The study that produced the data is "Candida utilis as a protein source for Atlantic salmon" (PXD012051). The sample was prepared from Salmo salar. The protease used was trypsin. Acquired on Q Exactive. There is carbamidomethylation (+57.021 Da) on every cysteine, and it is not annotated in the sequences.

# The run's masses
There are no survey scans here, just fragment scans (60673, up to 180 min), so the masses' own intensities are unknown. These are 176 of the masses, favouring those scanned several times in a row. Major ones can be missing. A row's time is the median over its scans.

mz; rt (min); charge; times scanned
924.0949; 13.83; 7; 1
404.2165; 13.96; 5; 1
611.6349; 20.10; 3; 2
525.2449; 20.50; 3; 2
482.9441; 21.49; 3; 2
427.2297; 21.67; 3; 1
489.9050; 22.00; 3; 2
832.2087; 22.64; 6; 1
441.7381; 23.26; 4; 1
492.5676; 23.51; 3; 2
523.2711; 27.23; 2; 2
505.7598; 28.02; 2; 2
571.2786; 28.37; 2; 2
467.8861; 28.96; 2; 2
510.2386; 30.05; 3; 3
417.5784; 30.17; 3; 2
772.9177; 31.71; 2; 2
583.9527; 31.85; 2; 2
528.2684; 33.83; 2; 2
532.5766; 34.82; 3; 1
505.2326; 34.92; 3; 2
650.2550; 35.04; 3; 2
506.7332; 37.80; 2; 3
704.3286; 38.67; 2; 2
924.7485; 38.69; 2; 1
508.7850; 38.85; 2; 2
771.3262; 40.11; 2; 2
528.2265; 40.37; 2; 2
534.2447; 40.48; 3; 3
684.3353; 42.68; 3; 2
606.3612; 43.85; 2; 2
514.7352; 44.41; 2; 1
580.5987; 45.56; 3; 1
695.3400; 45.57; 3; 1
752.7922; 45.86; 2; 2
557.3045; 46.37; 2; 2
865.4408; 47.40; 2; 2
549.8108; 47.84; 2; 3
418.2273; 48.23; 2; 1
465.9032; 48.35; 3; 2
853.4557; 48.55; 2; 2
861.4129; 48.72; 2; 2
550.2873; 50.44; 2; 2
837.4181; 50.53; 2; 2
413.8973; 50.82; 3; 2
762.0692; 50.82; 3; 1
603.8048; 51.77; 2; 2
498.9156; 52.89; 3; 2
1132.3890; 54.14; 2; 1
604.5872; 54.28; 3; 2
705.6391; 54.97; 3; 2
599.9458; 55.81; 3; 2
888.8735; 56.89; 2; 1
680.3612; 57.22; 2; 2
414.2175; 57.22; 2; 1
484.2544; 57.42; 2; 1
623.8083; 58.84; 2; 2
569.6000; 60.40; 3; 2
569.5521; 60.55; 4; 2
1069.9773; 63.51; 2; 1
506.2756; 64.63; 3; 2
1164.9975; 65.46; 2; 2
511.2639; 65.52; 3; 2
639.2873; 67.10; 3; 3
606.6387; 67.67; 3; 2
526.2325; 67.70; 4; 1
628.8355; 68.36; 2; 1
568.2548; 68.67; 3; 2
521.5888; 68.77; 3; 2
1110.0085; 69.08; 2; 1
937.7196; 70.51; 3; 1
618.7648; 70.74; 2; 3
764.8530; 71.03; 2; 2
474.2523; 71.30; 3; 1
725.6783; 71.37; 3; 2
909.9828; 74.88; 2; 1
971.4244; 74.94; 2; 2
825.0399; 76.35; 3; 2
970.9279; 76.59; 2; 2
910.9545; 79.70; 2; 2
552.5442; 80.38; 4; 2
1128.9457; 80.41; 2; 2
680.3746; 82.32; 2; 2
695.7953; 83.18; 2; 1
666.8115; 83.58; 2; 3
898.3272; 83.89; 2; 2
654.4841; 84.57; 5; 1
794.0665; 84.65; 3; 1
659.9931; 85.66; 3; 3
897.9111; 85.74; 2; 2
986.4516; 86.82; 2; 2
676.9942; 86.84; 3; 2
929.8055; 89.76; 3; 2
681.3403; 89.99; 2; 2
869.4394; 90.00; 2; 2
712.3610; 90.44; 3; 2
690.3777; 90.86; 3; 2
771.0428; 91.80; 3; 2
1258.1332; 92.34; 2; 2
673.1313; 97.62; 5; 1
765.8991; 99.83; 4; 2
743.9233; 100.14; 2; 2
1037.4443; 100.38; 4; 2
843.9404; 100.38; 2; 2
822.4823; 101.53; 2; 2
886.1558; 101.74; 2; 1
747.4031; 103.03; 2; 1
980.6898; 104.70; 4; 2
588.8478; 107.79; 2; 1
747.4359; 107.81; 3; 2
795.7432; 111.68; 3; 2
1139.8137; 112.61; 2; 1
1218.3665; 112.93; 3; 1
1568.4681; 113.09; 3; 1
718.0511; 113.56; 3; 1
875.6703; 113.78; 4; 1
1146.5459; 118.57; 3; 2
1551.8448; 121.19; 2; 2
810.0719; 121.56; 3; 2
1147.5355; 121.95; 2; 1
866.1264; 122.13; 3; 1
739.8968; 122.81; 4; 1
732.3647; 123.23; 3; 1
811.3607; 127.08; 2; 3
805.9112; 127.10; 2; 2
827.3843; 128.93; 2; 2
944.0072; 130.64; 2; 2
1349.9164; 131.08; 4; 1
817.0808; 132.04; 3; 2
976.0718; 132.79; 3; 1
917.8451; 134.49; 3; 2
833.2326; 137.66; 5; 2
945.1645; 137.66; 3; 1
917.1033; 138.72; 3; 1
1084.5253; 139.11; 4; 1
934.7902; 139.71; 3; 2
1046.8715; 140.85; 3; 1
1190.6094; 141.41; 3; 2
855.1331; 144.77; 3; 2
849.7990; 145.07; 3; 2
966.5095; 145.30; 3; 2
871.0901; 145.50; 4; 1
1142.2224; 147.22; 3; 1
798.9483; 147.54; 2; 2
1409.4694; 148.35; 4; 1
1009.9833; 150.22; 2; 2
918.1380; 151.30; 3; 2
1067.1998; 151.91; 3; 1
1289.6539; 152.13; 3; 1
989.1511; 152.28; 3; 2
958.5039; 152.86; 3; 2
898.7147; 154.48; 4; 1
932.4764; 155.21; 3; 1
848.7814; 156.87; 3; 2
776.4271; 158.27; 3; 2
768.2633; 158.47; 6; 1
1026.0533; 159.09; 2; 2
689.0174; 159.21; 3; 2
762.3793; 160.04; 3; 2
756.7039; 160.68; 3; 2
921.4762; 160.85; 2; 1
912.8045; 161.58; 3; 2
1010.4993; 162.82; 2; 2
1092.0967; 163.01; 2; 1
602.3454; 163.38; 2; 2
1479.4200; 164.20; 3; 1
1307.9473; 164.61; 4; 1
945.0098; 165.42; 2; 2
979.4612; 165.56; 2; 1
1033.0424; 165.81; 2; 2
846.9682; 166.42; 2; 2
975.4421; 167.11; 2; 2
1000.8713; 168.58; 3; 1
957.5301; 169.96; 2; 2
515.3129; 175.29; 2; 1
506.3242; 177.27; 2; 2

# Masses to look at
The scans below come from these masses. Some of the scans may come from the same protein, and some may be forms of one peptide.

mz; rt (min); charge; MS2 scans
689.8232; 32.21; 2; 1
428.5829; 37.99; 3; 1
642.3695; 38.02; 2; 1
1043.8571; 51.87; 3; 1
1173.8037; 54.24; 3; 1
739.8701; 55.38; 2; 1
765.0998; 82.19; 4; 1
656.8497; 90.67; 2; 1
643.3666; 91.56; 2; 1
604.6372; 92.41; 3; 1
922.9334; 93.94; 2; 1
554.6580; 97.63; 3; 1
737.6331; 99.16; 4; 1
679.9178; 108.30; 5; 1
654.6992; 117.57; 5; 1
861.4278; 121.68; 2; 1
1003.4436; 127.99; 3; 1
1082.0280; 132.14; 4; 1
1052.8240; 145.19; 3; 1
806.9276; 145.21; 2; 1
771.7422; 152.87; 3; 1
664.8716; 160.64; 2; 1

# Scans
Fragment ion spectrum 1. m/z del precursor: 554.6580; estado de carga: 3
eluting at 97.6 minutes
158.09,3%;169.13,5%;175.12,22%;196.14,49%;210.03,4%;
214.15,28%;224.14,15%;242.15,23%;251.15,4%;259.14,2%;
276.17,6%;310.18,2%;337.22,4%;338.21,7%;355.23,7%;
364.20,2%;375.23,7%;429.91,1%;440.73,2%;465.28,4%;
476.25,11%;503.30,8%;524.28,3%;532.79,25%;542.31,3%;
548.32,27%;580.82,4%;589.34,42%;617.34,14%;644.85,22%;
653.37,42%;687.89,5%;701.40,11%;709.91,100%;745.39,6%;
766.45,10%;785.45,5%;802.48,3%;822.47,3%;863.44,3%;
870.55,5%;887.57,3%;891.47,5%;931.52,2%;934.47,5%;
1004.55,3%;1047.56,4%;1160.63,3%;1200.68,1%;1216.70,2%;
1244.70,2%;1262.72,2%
Best candidate: no confident match

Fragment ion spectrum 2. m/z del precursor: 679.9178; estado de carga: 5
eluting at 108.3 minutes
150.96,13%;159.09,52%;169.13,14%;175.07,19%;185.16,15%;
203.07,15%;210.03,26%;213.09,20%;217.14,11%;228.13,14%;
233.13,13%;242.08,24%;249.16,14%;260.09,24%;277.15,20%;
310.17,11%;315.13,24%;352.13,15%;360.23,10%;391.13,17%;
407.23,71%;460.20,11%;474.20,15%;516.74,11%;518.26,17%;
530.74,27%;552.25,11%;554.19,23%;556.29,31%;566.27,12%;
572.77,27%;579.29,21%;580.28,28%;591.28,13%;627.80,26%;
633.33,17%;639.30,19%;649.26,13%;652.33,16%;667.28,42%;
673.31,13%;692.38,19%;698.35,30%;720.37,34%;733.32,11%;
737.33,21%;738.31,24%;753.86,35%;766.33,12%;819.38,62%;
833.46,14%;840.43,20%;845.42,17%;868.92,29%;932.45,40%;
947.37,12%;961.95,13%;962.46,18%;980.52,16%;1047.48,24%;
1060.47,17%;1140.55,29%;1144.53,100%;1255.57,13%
Best candidate: MKHECGGFLVADQWVMSAAHCFLSGSEGRK (0.99)
Marked peaks: 159.09 = Imm-W, 315.13 = internal ADQ, 360.23 = y3, 474.20 = b8²⁺, 530.74 = b9²⁺, 580.28 = b10²⁺, 633.33 = y6, 639.30 = y11²⁺, 673.31 = b12²⁺, 720.37 = y7, 737.33 = b13²⁺, 753.86 = y14²⁺, 819.38 = y15²⁺, 833.46 = y8, 868.92 = y16²⁺, 947.37 = b8, 961.95 = y17²⁺, 980.52 = y9, 1060.47 = b9, 1140.55 = y10

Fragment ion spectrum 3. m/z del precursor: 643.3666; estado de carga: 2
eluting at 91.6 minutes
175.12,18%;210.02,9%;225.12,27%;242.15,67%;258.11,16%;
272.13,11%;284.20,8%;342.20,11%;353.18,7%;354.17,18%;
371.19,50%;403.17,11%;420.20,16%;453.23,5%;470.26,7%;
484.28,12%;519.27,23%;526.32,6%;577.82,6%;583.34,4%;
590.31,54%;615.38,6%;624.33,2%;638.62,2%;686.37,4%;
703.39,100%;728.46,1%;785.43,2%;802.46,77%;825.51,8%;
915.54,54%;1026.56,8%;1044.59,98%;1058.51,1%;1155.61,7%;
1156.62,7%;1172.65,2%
Best candidate: LQELVIAVMNR (0.99)
Marked peaks: 175.12 = y1, 225.12 = b2-NH3, 242.15 = b2, 258.11 = internal QE, 272.13 = y2-NH3, 284.20 = internal VIA, 342.20 = internal ELV, 353.18 = b3-H2O, 354.17 = b3-NH3, 371.19 = b3, 403.17 = y3-NH3, 420.20 = y3, 470.26 = internal QELV, 484.28 = b4, 519.27 = y4, 577.82 = y10-H2O²⁺, 583.34 = b5, 590.31 = y5, 686.37 = y6-NH3, 703.39 = y6, 785.43 = y7-NH3, 802.46 = y7, 915.54 = y8, 1044.59 = y9, 1155.61 = y10-NH3, 1156.62 = y10-NH3 isotope, 1172.65 = y10

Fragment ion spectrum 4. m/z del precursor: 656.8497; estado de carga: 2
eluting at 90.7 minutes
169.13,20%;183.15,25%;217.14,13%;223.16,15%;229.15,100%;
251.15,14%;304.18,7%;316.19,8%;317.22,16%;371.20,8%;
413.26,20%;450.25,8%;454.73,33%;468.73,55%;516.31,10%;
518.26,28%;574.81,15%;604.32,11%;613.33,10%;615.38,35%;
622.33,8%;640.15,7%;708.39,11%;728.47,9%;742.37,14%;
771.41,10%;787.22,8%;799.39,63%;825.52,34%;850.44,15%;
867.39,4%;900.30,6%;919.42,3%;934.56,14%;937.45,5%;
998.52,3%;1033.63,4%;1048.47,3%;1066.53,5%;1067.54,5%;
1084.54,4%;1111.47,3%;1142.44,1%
Best candidate: unassigned

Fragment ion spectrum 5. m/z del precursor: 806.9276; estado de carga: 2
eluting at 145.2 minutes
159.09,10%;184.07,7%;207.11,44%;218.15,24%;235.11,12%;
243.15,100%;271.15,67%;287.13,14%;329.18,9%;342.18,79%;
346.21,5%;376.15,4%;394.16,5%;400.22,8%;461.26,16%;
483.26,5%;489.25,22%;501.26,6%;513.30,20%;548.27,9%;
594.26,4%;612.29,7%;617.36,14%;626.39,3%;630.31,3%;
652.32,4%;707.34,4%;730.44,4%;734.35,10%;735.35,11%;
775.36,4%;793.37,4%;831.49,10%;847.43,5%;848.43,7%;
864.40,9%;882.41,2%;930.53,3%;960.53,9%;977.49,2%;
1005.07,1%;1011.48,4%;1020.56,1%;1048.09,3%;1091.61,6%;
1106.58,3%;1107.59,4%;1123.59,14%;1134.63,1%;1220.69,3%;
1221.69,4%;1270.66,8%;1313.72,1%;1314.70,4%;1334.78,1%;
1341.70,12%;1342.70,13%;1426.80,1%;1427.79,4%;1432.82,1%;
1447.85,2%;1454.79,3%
Best candidate: no confident match

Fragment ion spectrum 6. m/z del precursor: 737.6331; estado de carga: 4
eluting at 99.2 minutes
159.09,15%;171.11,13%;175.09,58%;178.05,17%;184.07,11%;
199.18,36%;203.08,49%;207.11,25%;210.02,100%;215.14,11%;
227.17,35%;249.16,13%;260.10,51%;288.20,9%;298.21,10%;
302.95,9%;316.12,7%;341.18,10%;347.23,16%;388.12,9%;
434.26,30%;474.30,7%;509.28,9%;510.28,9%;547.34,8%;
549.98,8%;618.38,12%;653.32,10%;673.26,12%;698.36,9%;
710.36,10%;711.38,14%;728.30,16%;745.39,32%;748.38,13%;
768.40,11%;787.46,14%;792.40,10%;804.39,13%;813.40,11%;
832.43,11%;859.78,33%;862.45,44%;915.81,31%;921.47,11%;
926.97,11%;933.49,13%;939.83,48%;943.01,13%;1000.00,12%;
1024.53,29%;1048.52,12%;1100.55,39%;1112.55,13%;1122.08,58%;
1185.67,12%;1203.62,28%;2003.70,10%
Best candidate: MAGLGLYGHYVRPHVGTYLDEAISSIK (0.40)
Marked peaks: 175.09 = a2, 203.08 = b2, 260.10 = b3, 347.23 = y3, 434.26 = y4, 547.34 = y5, 618.38 = y6, 698.36 = y13²⁺, 862.45 = y8, 915.81 = y25³⁺, 943.01 = y17²⁺, 1024.53 = y18²⁺

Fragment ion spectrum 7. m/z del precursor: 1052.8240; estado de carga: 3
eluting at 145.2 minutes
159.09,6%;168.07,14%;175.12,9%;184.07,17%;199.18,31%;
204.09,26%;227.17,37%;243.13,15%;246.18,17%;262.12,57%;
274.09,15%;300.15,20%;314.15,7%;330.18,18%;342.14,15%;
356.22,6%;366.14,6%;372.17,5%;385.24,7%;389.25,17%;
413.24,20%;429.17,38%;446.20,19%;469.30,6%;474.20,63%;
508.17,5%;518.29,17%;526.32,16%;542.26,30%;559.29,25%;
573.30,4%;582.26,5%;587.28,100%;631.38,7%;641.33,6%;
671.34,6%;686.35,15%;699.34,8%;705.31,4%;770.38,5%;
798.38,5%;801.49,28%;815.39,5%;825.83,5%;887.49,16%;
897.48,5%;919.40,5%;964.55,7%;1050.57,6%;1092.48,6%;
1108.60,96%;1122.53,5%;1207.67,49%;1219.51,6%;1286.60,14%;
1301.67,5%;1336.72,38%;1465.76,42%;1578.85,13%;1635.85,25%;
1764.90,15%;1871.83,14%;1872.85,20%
Best candidate: Q(-17.03)TFNIVEVFSHPDFCTSNYDNDIALVK (0.35)
Marked peaks: 246.18 = y2, 300.15 = internal DIA, 342.14 = b3-H2O, 413.24 = internal DIAL, 446.20 = a4, 474.20 = b4, 559.29 = a5, 587.28 = b5, 686.35 = b6, 815.39 = b7, 887.49 = y8, 1871.83 = y16, 1872.85 = y16 isotope

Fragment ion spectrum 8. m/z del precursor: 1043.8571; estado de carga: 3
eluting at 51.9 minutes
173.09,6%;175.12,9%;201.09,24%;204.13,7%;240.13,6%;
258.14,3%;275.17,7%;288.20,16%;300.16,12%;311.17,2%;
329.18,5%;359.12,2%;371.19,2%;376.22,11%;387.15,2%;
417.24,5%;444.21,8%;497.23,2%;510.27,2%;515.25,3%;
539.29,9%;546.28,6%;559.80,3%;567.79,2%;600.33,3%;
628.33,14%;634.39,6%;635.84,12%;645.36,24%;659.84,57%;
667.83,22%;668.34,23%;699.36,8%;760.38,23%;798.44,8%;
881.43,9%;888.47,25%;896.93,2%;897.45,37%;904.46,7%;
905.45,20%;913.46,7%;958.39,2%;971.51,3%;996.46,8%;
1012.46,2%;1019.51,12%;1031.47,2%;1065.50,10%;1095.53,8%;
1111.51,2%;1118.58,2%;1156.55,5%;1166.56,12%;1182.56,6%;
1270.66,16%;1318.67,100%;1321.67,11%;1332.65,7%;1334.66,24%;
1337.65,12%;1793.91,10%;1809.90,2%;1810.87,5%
Best candidate: no reliable match

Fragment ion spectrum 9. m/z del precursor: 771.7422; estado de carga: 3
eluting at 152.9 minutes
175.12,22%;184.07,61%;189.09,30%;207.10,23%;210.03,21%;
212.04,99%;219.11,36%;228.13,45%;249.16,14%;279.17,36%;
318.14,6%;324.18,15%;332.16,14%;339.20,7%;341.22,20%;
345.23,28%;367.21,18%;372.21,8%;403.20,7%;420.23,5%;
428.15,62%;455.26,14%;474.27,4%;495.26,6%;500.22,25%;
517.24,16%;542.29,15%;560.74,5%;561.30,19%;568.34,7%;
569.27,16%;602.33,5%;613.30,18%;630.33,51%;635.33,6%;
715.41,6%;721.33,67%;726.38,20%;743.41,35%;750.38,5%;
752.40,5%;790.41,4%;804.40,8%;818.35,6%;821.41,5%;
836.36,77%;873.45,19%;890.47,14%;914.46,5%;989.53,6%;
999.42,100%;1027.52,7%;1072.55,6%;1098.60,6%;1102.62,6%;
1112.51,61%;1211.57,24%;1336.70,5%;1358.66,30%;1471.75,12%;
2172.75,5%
Best candidate: IVPYAANLLFVLYDCSEGLR (0.90)
Marked peaks: 175.12 = y1, 332.16 = internal PYA, 341.22 = internal NLL, 345.23 = y3, 403.20 = internal PYAA, 474.27 = y4, 500.22 = y8²⁺, 517.24 = internal PYAAN, 561.30 = y5, 630.33 = internal PYAANL, 721.33 = y6, 818.35 = y7-H2O, 836.36 = y7, 999.42 = y8, 1102.62 = b10, 1112.51 = y9, 1211.57 = y10, 1358.66 = y11

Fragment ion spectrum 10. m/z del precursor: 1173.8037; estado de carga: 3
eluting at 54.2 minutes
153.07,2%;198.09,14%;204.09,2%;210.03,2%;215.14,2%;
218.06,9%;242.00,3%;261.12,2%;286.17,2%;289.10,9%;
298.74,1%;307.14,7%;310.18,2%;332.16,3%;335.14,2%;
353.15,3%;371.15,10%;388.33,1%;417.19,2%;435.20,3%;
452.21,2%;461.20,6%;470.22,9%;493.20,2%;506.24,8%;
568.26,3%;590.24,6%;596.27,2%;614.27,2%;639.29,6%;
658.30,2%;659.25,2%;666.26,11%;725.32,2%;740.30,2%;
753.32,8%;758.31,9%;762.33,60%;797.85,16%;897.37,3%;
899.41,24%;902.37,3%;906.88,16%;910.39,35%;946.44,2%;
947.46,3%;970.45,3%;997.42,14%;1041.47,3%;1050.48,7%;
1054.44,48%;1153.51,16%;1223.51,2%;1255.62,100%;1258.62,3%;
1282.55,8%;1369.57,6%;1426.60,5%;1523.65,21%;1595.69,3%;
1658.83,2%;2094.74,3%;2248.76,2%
Best candidate: unassigned

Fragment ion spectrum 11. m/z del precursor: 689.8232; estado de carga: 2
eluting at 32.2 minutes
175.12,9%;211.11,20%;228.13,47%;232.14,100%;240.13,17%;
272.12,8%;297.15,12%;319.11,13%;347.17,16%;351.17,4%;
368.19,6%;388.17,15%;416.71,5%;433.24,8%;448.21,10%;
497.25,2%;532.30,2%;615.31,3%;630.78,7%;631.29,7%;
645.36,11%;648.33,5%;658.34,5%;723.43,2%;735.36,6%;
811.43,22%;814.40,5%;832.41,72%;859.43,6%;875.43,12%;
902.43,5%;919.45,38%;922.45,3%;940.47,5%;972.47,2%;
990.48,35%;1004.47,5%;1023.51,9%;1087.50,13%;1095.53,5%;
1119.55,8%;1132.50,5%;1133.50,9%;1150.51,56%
Best candidate: VQCLWCLGDAR picked at isotope +1 (0.55)
Marked peaks: 175.12 = y1, 211.11 = b2-NH3, 228.13 = b2, 388.17 = b3, 630.78 = y10-H2O²⁺, 631.29 = y10-H2O²⁺ isotope, 972.47 = y8-H2O, 990.48 = y8, 1132.50 = b9, 1133.50 = y9-NH3, 1150.51 = y9

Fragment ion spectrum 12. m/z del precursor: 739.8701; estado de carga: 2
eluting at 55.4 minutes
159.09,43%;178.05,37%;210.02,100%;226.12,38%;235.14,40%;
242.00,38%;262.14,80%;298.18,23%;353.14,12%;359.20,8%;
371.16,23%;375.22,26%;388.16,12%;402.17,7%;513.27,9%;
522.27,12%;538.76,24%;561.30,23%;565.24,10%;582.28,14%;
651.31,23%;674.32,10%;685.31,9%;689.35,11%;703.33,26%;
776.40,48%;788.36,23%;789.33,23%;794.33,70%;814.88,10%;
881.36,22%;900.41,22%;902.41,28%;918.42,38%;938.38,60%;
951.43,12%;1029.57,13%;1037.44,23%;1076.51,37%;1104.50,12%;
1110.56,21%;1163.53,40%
Best candidate: TTISHYSQWIDK (0.99)
Marked peaks: 159.09 = Imm-W, 262.14 = y2, 298.18 = b3-H2O, 375.22 = y3, 388.16 = internal SHY, 402.17 = internal SQW, 522.27 = b5-H2O, 538.76 = y8²⁺, 561.30 = y4, 582.28 = y9²⁺, 689.35 = y11²⁺, 703.33 = b6, 776.40 = y6, 900.41 = b8-H2O, 918.42 = b8, 1076.51 = y8, 1104.50 = b9, 1163.53 = y9

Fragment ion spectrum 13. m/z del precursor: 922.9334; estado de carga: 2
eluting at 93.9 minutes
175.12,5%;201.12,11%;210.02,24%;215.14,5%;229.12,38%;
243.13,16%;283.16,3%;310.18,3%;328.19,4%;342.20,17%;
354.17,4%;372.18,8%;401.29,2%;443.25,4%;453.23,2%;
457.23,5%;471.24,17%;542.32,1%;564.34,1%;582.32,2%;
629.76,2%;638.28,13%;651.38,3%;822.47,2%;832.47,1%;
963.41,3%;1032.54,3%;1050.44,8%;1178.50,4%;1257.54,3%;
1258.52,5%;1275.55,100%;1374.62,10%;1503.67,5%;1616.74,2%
Best candidate: unidentified

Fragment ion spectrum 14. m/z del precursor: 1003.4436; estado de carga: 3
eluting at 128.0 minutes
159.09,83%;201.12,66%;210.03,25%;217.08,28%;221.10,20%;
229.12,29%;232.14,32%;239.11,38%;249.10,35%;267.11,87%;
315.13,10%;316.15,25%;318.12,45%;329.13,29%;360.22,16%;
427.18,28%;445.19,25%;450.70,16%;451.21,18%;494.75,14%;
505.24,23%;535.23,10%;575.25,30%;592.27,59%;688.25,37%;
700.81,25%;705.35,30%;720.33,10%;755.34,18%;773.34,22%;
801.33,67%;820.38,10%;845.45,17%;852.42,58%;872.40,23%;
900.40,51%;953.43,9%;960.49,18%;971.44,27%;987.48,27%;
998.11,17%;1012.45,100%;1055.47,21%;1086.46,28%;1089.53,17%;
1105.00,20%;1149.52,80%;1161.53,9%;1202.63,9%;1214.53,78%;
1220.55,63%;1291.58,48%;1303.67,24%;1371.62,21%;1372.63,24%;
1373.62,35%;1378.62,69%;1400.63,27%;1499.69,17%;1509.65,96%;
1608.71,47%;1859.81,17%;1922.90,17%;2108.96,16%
Best candidate: HECGGFLVADQWVMSAAHCFLSGSEGR (0.99)
Marked peaks: 159.09 = Imm-W, 201.12 = internal LS, 217.08 = internal SE, 232.14 = y2, 239.11 = a2, 249.10 = b2-H2O, 267.11 = b2, 315.13 = internal ADQ, 450.70 = b8²⁺, 451.21 = b8²⁺ isotope, 505.24 = y5, 575.25 = y10²⁺, 592.27 = y6, 688.25 = b6, 700.81 = b12²⁺, 705.35 = y7, 755.34 = y14²⁺, 773.34 = a7, 801.33 = b7, 852.42 = y8, 872.40 = a8, 900.40 = b8, 953.43 = b9-H2O, 971.44 = b9, 1012.45 = y9, 1086.46 = b10, 1149.52 = y10, 1214.53 = b11, 1220.55 = y11, 1291.58 = y12, 1371.62 = y25²⁺, 1378.62 = y13, 1499.69 = b13, 1509.65 = y14, 1608.71 = y15, 1859.81 = b17, 1922.90 = y17, 2108.96 = y19

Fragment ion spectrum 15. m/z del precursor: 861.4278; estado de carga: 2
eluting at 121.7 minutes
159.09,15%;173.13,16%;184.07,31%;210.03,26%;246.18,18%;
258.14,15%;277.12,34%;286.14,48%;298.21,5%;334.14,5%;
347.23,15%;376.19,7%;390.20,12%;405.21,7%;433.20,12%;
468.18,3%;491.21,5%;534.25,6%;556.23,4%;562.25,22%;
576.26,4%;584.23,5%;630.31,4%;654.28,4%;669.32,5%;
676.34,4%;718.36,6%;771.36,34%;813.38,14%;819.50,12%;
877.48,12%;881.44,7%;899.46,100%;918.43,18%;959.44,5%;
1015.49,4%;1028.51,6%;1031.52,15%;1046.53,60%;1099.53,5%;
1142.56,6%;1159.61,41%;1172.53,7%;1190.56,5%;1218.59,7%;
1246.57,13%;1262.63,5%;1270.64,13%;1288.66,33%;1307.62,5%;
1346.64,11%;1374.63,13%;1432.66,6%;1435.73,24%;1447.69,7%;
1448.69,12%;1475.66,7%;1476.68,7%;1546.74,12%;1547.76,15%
Best candidate: no reliable match

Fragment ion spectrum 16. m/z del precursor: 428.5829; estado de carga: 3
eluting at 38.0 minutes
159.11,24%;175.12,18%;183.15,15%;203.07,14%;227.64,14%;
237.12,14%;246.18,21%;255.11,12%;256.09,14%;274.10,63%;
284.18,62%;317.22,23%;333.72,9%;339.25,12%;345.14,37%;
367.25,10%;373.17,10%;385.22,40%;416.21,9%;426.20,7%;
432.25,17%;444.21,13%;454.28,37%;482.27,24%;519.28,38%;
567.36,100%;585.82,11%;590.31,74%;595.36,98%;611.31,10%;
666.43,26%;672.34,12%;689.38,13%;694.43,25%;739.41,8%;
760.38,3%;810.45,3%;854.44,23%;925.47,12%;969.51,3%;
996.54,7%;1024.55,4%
Best candidate: LDRPIVASDAVK (0.99)
Marked peaks: 159.11 = y3²⁺, 203.07 = internal SD, 246.18 = y2, 256.09 = internal ASD-H2O, 274.10 = internal ASD, 317.22 = y3, 345.14 = internal ASDA, 367.25 = internal RPI, 373.17 = internal VASD, 385.22 = b3, 454.28 = a4, 482.27 = b4, 519.28 = y5, 567.36 = a5, 585.82 = y11²⁺, 590.31 = y6, 595.36 = b5, 666.43 = a6, 689.38 = y7, 694.43 = b6

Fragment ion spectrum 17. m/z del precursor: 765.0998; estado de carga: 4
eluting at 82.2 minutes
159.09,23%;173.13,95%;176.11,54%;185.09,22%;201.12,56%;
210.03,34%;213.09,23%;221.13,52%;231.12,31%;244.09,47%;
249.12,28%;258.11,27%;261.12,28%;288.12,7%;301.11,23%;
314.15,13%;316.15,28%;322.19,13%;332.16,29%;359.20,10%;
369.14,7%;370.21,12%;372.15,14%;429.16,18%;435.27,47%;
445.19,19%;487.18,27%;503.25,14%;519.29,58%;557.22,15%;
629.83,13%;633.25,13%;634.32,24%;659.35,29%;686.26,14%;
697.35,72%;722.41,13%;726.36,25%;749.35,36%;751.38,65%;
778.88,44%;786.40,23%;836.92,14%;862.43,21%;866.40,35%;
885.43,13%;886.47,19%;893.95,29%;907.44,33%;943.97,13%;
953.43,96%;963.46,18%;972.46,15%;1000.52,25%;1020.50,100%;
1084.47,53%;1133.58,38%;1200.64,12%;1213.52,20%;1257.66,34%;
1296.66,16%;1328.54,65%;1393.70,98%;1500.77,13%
Best candidate: DQGADPDTDQEVNTAGWGSLNNLGSRPDK (0.99)
Marked peaks: 159.09 = Imm-W, 244.09 = b2, 301.11 = b3, 359.20 = y3, 372.15 = b4, 487.18 = b5, 659.35 = y6, 786.40 = y15²⁺, 836.92 = y16²⁺, 885.43 = y17-NH3²⁺, 886.47 = y8, 893.95 = y17²⁺, 1000.52 = y9, 1200.64 = y11, 1257.66 = y12, 1500.77 = y14

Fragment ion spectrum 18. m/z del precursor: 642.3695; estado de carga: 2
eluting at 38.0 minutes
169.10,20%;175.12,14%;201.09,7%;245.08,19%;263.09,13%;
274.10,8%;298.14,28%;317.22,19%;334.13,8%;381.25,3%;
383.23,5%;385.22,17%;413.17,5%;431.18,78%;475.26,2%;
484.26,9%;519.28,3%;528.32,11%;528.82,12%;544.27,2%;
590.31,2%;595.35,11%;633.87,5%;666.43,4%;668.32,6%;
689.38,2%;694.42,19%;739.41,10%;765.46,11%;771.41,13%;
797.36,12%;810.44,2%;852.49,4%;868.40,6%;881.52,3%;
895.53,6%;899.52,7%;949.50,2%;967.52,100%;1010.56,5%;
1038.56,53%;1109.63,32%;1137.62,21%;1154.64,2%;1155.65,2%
Same neutral mass as scan 16, at another charge and at about the same time. Shared peaks include scan 16's b3, b5, b6, y3, y5, y6 and y7.
Best candidate: LDRPIVASDAVK (0.99)
Marked peaks: 274.10 = internal ASD, 317.22 = y3, 381.25 = internal PIVA, 383.23 = b7²⁺, 385.22 = b3, 475.26 = b9-H2O²⁺, 484.26 = b9²⁺, 519.28 = y5, 528.32 = y10²⁺, 528.82 = y10²⁺ isotope, 590.31 = y6, 595.35 = b5, 666.43 = a6, 689.38 = y7, 694.42 = b6, 765.46 = b7, 852.49 = b8, 899.52 = y9, 949.50 = b9-H2O, 967.52 = b9, 1010.56 = a10, 1038.56 = b10, 1109.63 = a11, 1137.62 = b11

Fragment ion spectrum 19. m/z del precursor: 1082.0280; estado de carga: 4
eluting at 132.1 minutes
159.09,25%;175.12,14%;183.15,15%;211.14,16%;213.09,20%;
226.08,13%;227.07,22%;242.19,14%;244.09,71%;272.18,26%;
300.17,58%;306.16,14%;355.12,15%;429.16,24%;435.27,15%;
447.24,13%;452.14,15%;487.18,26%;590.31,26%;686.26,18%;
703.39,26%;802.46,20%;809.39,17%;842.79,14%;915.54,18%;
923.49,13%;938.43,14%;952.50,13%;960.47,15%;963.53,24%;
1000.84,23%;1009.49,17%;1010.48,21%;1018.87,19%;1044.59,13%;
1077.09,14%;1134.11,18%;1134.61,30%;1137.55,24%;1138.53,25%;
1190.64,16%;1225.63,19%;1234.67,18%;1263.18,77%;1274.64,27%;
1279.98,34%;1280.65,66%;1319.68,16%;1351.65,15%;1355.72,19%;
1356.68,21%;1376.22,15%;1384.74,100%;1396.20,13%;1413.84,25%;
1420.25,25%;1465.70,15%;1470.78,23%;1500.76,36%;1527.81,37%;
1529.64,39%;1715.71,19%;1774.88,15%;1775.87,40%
Relative to scan 17, the neutral mass is about 1267.71 Da heavier. Shared peaks include scan 17's b2 and b5. Shifted by that mass, divided by the ion's charge: that scan's y15²⁺ to 1420.25 (y26²⁺ here), y16²⁺ to 1470.78 (y27²⁺ here), y17²⁺ to 1527.81 (y28²⁺ here).
Best candidate: DQGADPDTDQEVNTAGWGSLN(+0.98)NLGSRPDKLQELVIAVMNR (0.80); or DQGADPDTDQEVNTAGWGSLNN(+0.98)LGSRPDKLQELVIAVMNR (0.10)
The peaks do not settle the modification site.
Marked peaks, assuming the first: 159.09 = Imm-W, 175.12 = y1, 213.09 = internal DP, 226.08 = b2-H2O, 227.07 = b2-NH3, 242.19 = internal KL, 244.09 = b2, 355.12 = b4-NH3, 429.16 = internal DPDT, 487.18 = b5, 590.31 = y5, 686.26 = internal PDTDQE, 703.39 = y6, 802.46 = y7, 915.54 = y8, 923.49 = y25³⁺, 963.53 = y17²⁺, 1018.87 = y28³⁺, 1044.59 = y9, 1077.09 = y19²⁺, 1134.61 = y20²⁺, 1234.67 = y22²⁺, 1263.18 = y23²⁺, 1376.22 = y25-NH3²⁺, 1384.74 = y25²⁺, 1413.84 = y12, 1420.25 = y26²⁺, 1470.78 = y27²⁺, 1527.81 = y28²⁺

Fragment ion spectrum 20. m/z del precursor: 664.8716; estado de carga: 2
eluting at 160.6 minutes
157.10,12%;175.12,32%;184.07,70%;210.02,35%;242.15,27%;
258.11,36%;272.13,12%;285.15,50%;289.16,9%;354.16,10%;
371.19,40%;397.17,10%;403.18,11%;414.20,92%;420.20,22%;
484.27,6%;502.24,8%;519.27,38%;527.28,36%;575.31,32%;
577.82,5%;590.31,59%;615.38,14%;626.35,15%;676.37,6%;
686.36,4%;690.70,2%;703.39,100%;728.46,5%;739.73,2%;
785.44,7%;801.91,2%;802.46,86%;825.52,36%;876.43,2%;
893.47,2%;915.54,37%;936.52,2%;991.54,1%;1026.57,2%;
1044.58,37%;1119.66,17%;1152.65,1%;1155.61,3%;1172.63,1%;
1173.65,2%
Against scan 3, this peptide measures about 43.01 Da heavier. The peaks in common include that scan's y1, y3, y4, y5, y6, y7, y8 and y9. Shifted by that mass: scan 3's b2 to 285.15, b3 to 414.20, b4 to 527.28, b5 to 626.35.
Best candidate: (+43.01)-LQELVIAVMNR (0.90)
Marked peaks: 157.10 = b1, 175.12 = y1, 258.11 = internal QE, 272.13 = y2-NH3, 285.15 = b2, 289.16 = y2, 371.19 = internal QEL, 397.17 = b3-NH3, 403.18 = y3-NH3, 414.20 = b3, 420.20 = y3, 502.24 = y4-NH3, 519.27 = y4, 527.28 = b4, 577.82 = y10-H2O²⁺, 590.31 = y5, 626.35 = b5, 686.36 = y6-NH3, 703.39 = y6, 785.44 = y7-NH3, 802.46 = y7, 915.54 = y8, 1026.57 = y9-H2O, 1044.58 = y9, 1155.61 = y10-NH3

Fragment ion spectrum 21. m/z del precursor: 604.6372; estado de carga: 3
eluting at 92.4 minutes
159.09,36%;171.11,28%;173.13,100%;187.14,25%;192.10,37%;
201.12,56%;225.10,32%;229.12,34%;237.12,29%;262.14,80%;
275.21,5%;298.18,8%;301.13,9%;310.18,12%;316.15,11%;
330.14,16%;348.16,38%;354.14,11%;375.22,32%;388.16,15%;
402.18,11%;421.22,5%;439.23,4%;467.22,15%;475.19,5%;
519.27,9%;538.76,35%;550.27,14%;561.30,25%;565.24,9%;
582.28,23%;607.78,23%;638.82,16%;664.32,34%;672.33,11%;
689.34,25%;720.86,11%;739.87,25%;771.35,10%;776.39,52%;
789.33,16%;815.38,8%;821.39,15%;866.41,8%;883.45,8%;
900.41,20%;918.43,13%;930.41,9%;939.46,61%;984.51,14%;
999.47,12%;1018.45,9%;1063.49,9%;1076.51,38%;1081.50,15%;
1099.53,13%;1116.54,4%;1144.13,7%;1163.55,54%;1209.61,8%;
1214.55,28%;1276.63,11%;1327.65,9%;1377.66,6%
Compared with scan 12, this peptide measures about 333.16 Da heavier. Shared peaks include scan 12's y3, y4, y6, y8, y8²⁺, y9, y9²⁺ and y11²⁺.
Best candidate: GLYTTISHYSQWIDK (0.99)
Marked peaks: 159.09 = Imm-W, 171.11 = b2, 173.13 = internal IS-CO, 201.12 = internal IS, 225.10 = internal SH, 229.12 = internal ID, 262.14 = y2, 301.13 = internal HY, 375.22 = y3, 388.16 = internal SHY, 402.18 = internal SQW, 439.23 = internal TISH, 475.19 = internal SHYS, 538.76 = y8²⁺, 561.30 = y4, 565.24 = internal YSQW, 582.28 = y9²⁺, 638.82 = y10²⁺, 672.33 = y5-NH3, 689.34 = y11²⁺, 739.87 = y12²⁺, 776.39 = y6, 821.39 = y13²⁺, 939.46 = y7, 1076.51 = y8, 1163.55 = y9, 1276.63 = y10

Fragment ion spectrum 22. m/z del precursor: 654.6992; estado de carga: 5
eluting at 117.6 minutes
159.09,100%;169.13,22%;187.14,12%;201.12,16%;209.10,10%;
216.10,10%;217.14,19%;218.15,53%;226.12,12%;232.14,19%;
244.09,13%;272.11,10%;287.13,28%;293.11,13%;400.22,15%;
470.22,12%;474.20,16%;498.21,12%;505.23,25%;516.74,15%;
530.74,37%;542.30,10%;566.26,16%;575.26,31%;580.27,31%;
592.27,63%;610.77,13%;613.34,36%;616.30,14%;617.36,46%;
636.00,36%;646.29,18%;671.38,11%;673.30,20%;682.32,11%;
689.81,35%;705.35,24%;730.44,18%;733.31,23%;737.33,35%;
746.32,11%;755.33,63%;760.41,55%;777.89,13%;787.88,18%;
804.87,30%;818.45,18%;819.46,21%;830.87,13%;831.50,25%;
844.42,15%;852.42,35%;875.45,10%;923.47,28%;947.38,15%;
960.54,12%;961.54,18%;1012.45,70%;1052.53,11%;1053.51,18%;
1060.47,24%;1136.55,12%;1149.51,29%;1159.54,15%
Best candidate: MKHECGGFLVADQWVMSAAHCFLSGSEGR picked at isotope +2 (0.98)
Marked peaks: 159.09 = Imm-W, 201.12 = internal LS, 209.10 = internal AH, 216.10 = y4-NH3²⁺, 232.14 = y2, 244.09 = internal DQ, 474.20 = b8²⁺, 498.21 = y9-NH3²⁺, 505.23 = y5, 530.74 = b9²⁺, 566.26 = y10-H2O²⁺, 575.26 = y10²⁺, 580.27 = b10²⁺, 592.27 = y6, 610.77 = y11²⁺, 646.29 = y12²⁺, 673.30 = b12²⁺, 689.81 = y13²⁺, 705.35 = y7, 737.33 = b13²⁺, 746.32 = y14-H2O²⁺, 755.33 = y14²⁺, 804.87 = y15²⁺, 852.42 = y8, 947.38 = b8, 1012.45 = y9, 1060.47 = b9, 1149.51 = y10, 1159.54 = b10

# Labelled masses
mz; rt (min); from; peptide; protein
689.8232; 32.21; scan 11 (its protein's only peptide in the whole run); VQCLWCLGDAR picked at isotope +1 (uncertain); WD repeat-containing protein 26 (A0A1S3PA40), if the peptide is right (rests on one peptide)
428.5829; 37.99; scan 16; LDRPIVASDAVK; trypsin (M4V2E4)
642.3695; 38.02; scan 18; LDRPIVASDAVK; trypsin (M4V2E4)
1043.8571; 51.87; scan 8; unassigned; -
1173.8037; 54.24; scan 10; unassigned; -
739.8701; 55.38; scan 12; TTISHYSQWIDK; trypsin (M4V2E4)
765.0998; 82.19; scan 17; DQGADPDTDQEVNTAGWGSLNNLGSRPDK; trypsin (M4V2E4)
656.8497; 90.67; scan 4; unassigned; -
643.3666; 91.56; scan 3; LQELVIAVMNR; trypsin (M4V2E4)
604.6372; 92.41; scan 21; GLYTTISHYSQWIDK; trypsin (M4V2E4)
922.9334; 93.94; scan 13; unassigned; -
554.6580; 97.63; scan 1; unassigned; -
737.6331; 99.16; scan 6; MAGLGLYGHYVRPHVGTYLDEAISSIK (only a guess); -
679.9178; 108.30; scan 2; MKHECGGFLVADQWVMSAAHCFLSGSEGRK; trypsin (M4V2E4)
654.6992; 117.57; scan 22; MKHECGGFLVADQWVMSAAHCFLSGSEGR picked at isotope +2; trypsin (M4V2E4)
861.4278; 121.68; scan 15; unassigned; -
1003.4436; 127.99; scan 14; HECGGFLVADQWVMSAAHCFLSGSEGR; trypsin (M4V2E4)
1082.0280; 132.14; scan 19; DQGADPDTDQEVNTAGWGSLN(+0.98)NLGSRPDKLQELVIAVMNR (site uncertain); trypsin (M4V2E4)
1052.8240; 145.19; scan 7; Q(-17.03)TFNIVEVFSHPDFCTSNYDNDIALVK (only a guess); trypsin (M4V2E4), if the peptide is right
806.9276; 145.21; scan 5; unassigned; -
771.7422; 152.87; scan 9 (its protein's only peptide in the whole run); IVPYAANLLFVLYDCSEGLR; Multiple inositol polyphosphate phosphatase 1 (A0A1S3NE73) (rests on one peptide)
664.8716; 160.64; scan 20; (+43.01)-LQELVIAVMNR; trypsin (M4V2E4)

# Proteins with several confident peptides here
- Scans 2, 3, 12, 14, 16, 17, 18, 19, 20, 21 and 22: 9 peptides of trypsin (LOC101448046, M4V2E4). These scans cover residues 12-41, 84-95, 102-141 and 201-215 of its 219 residues. Scan 7 may belong here too.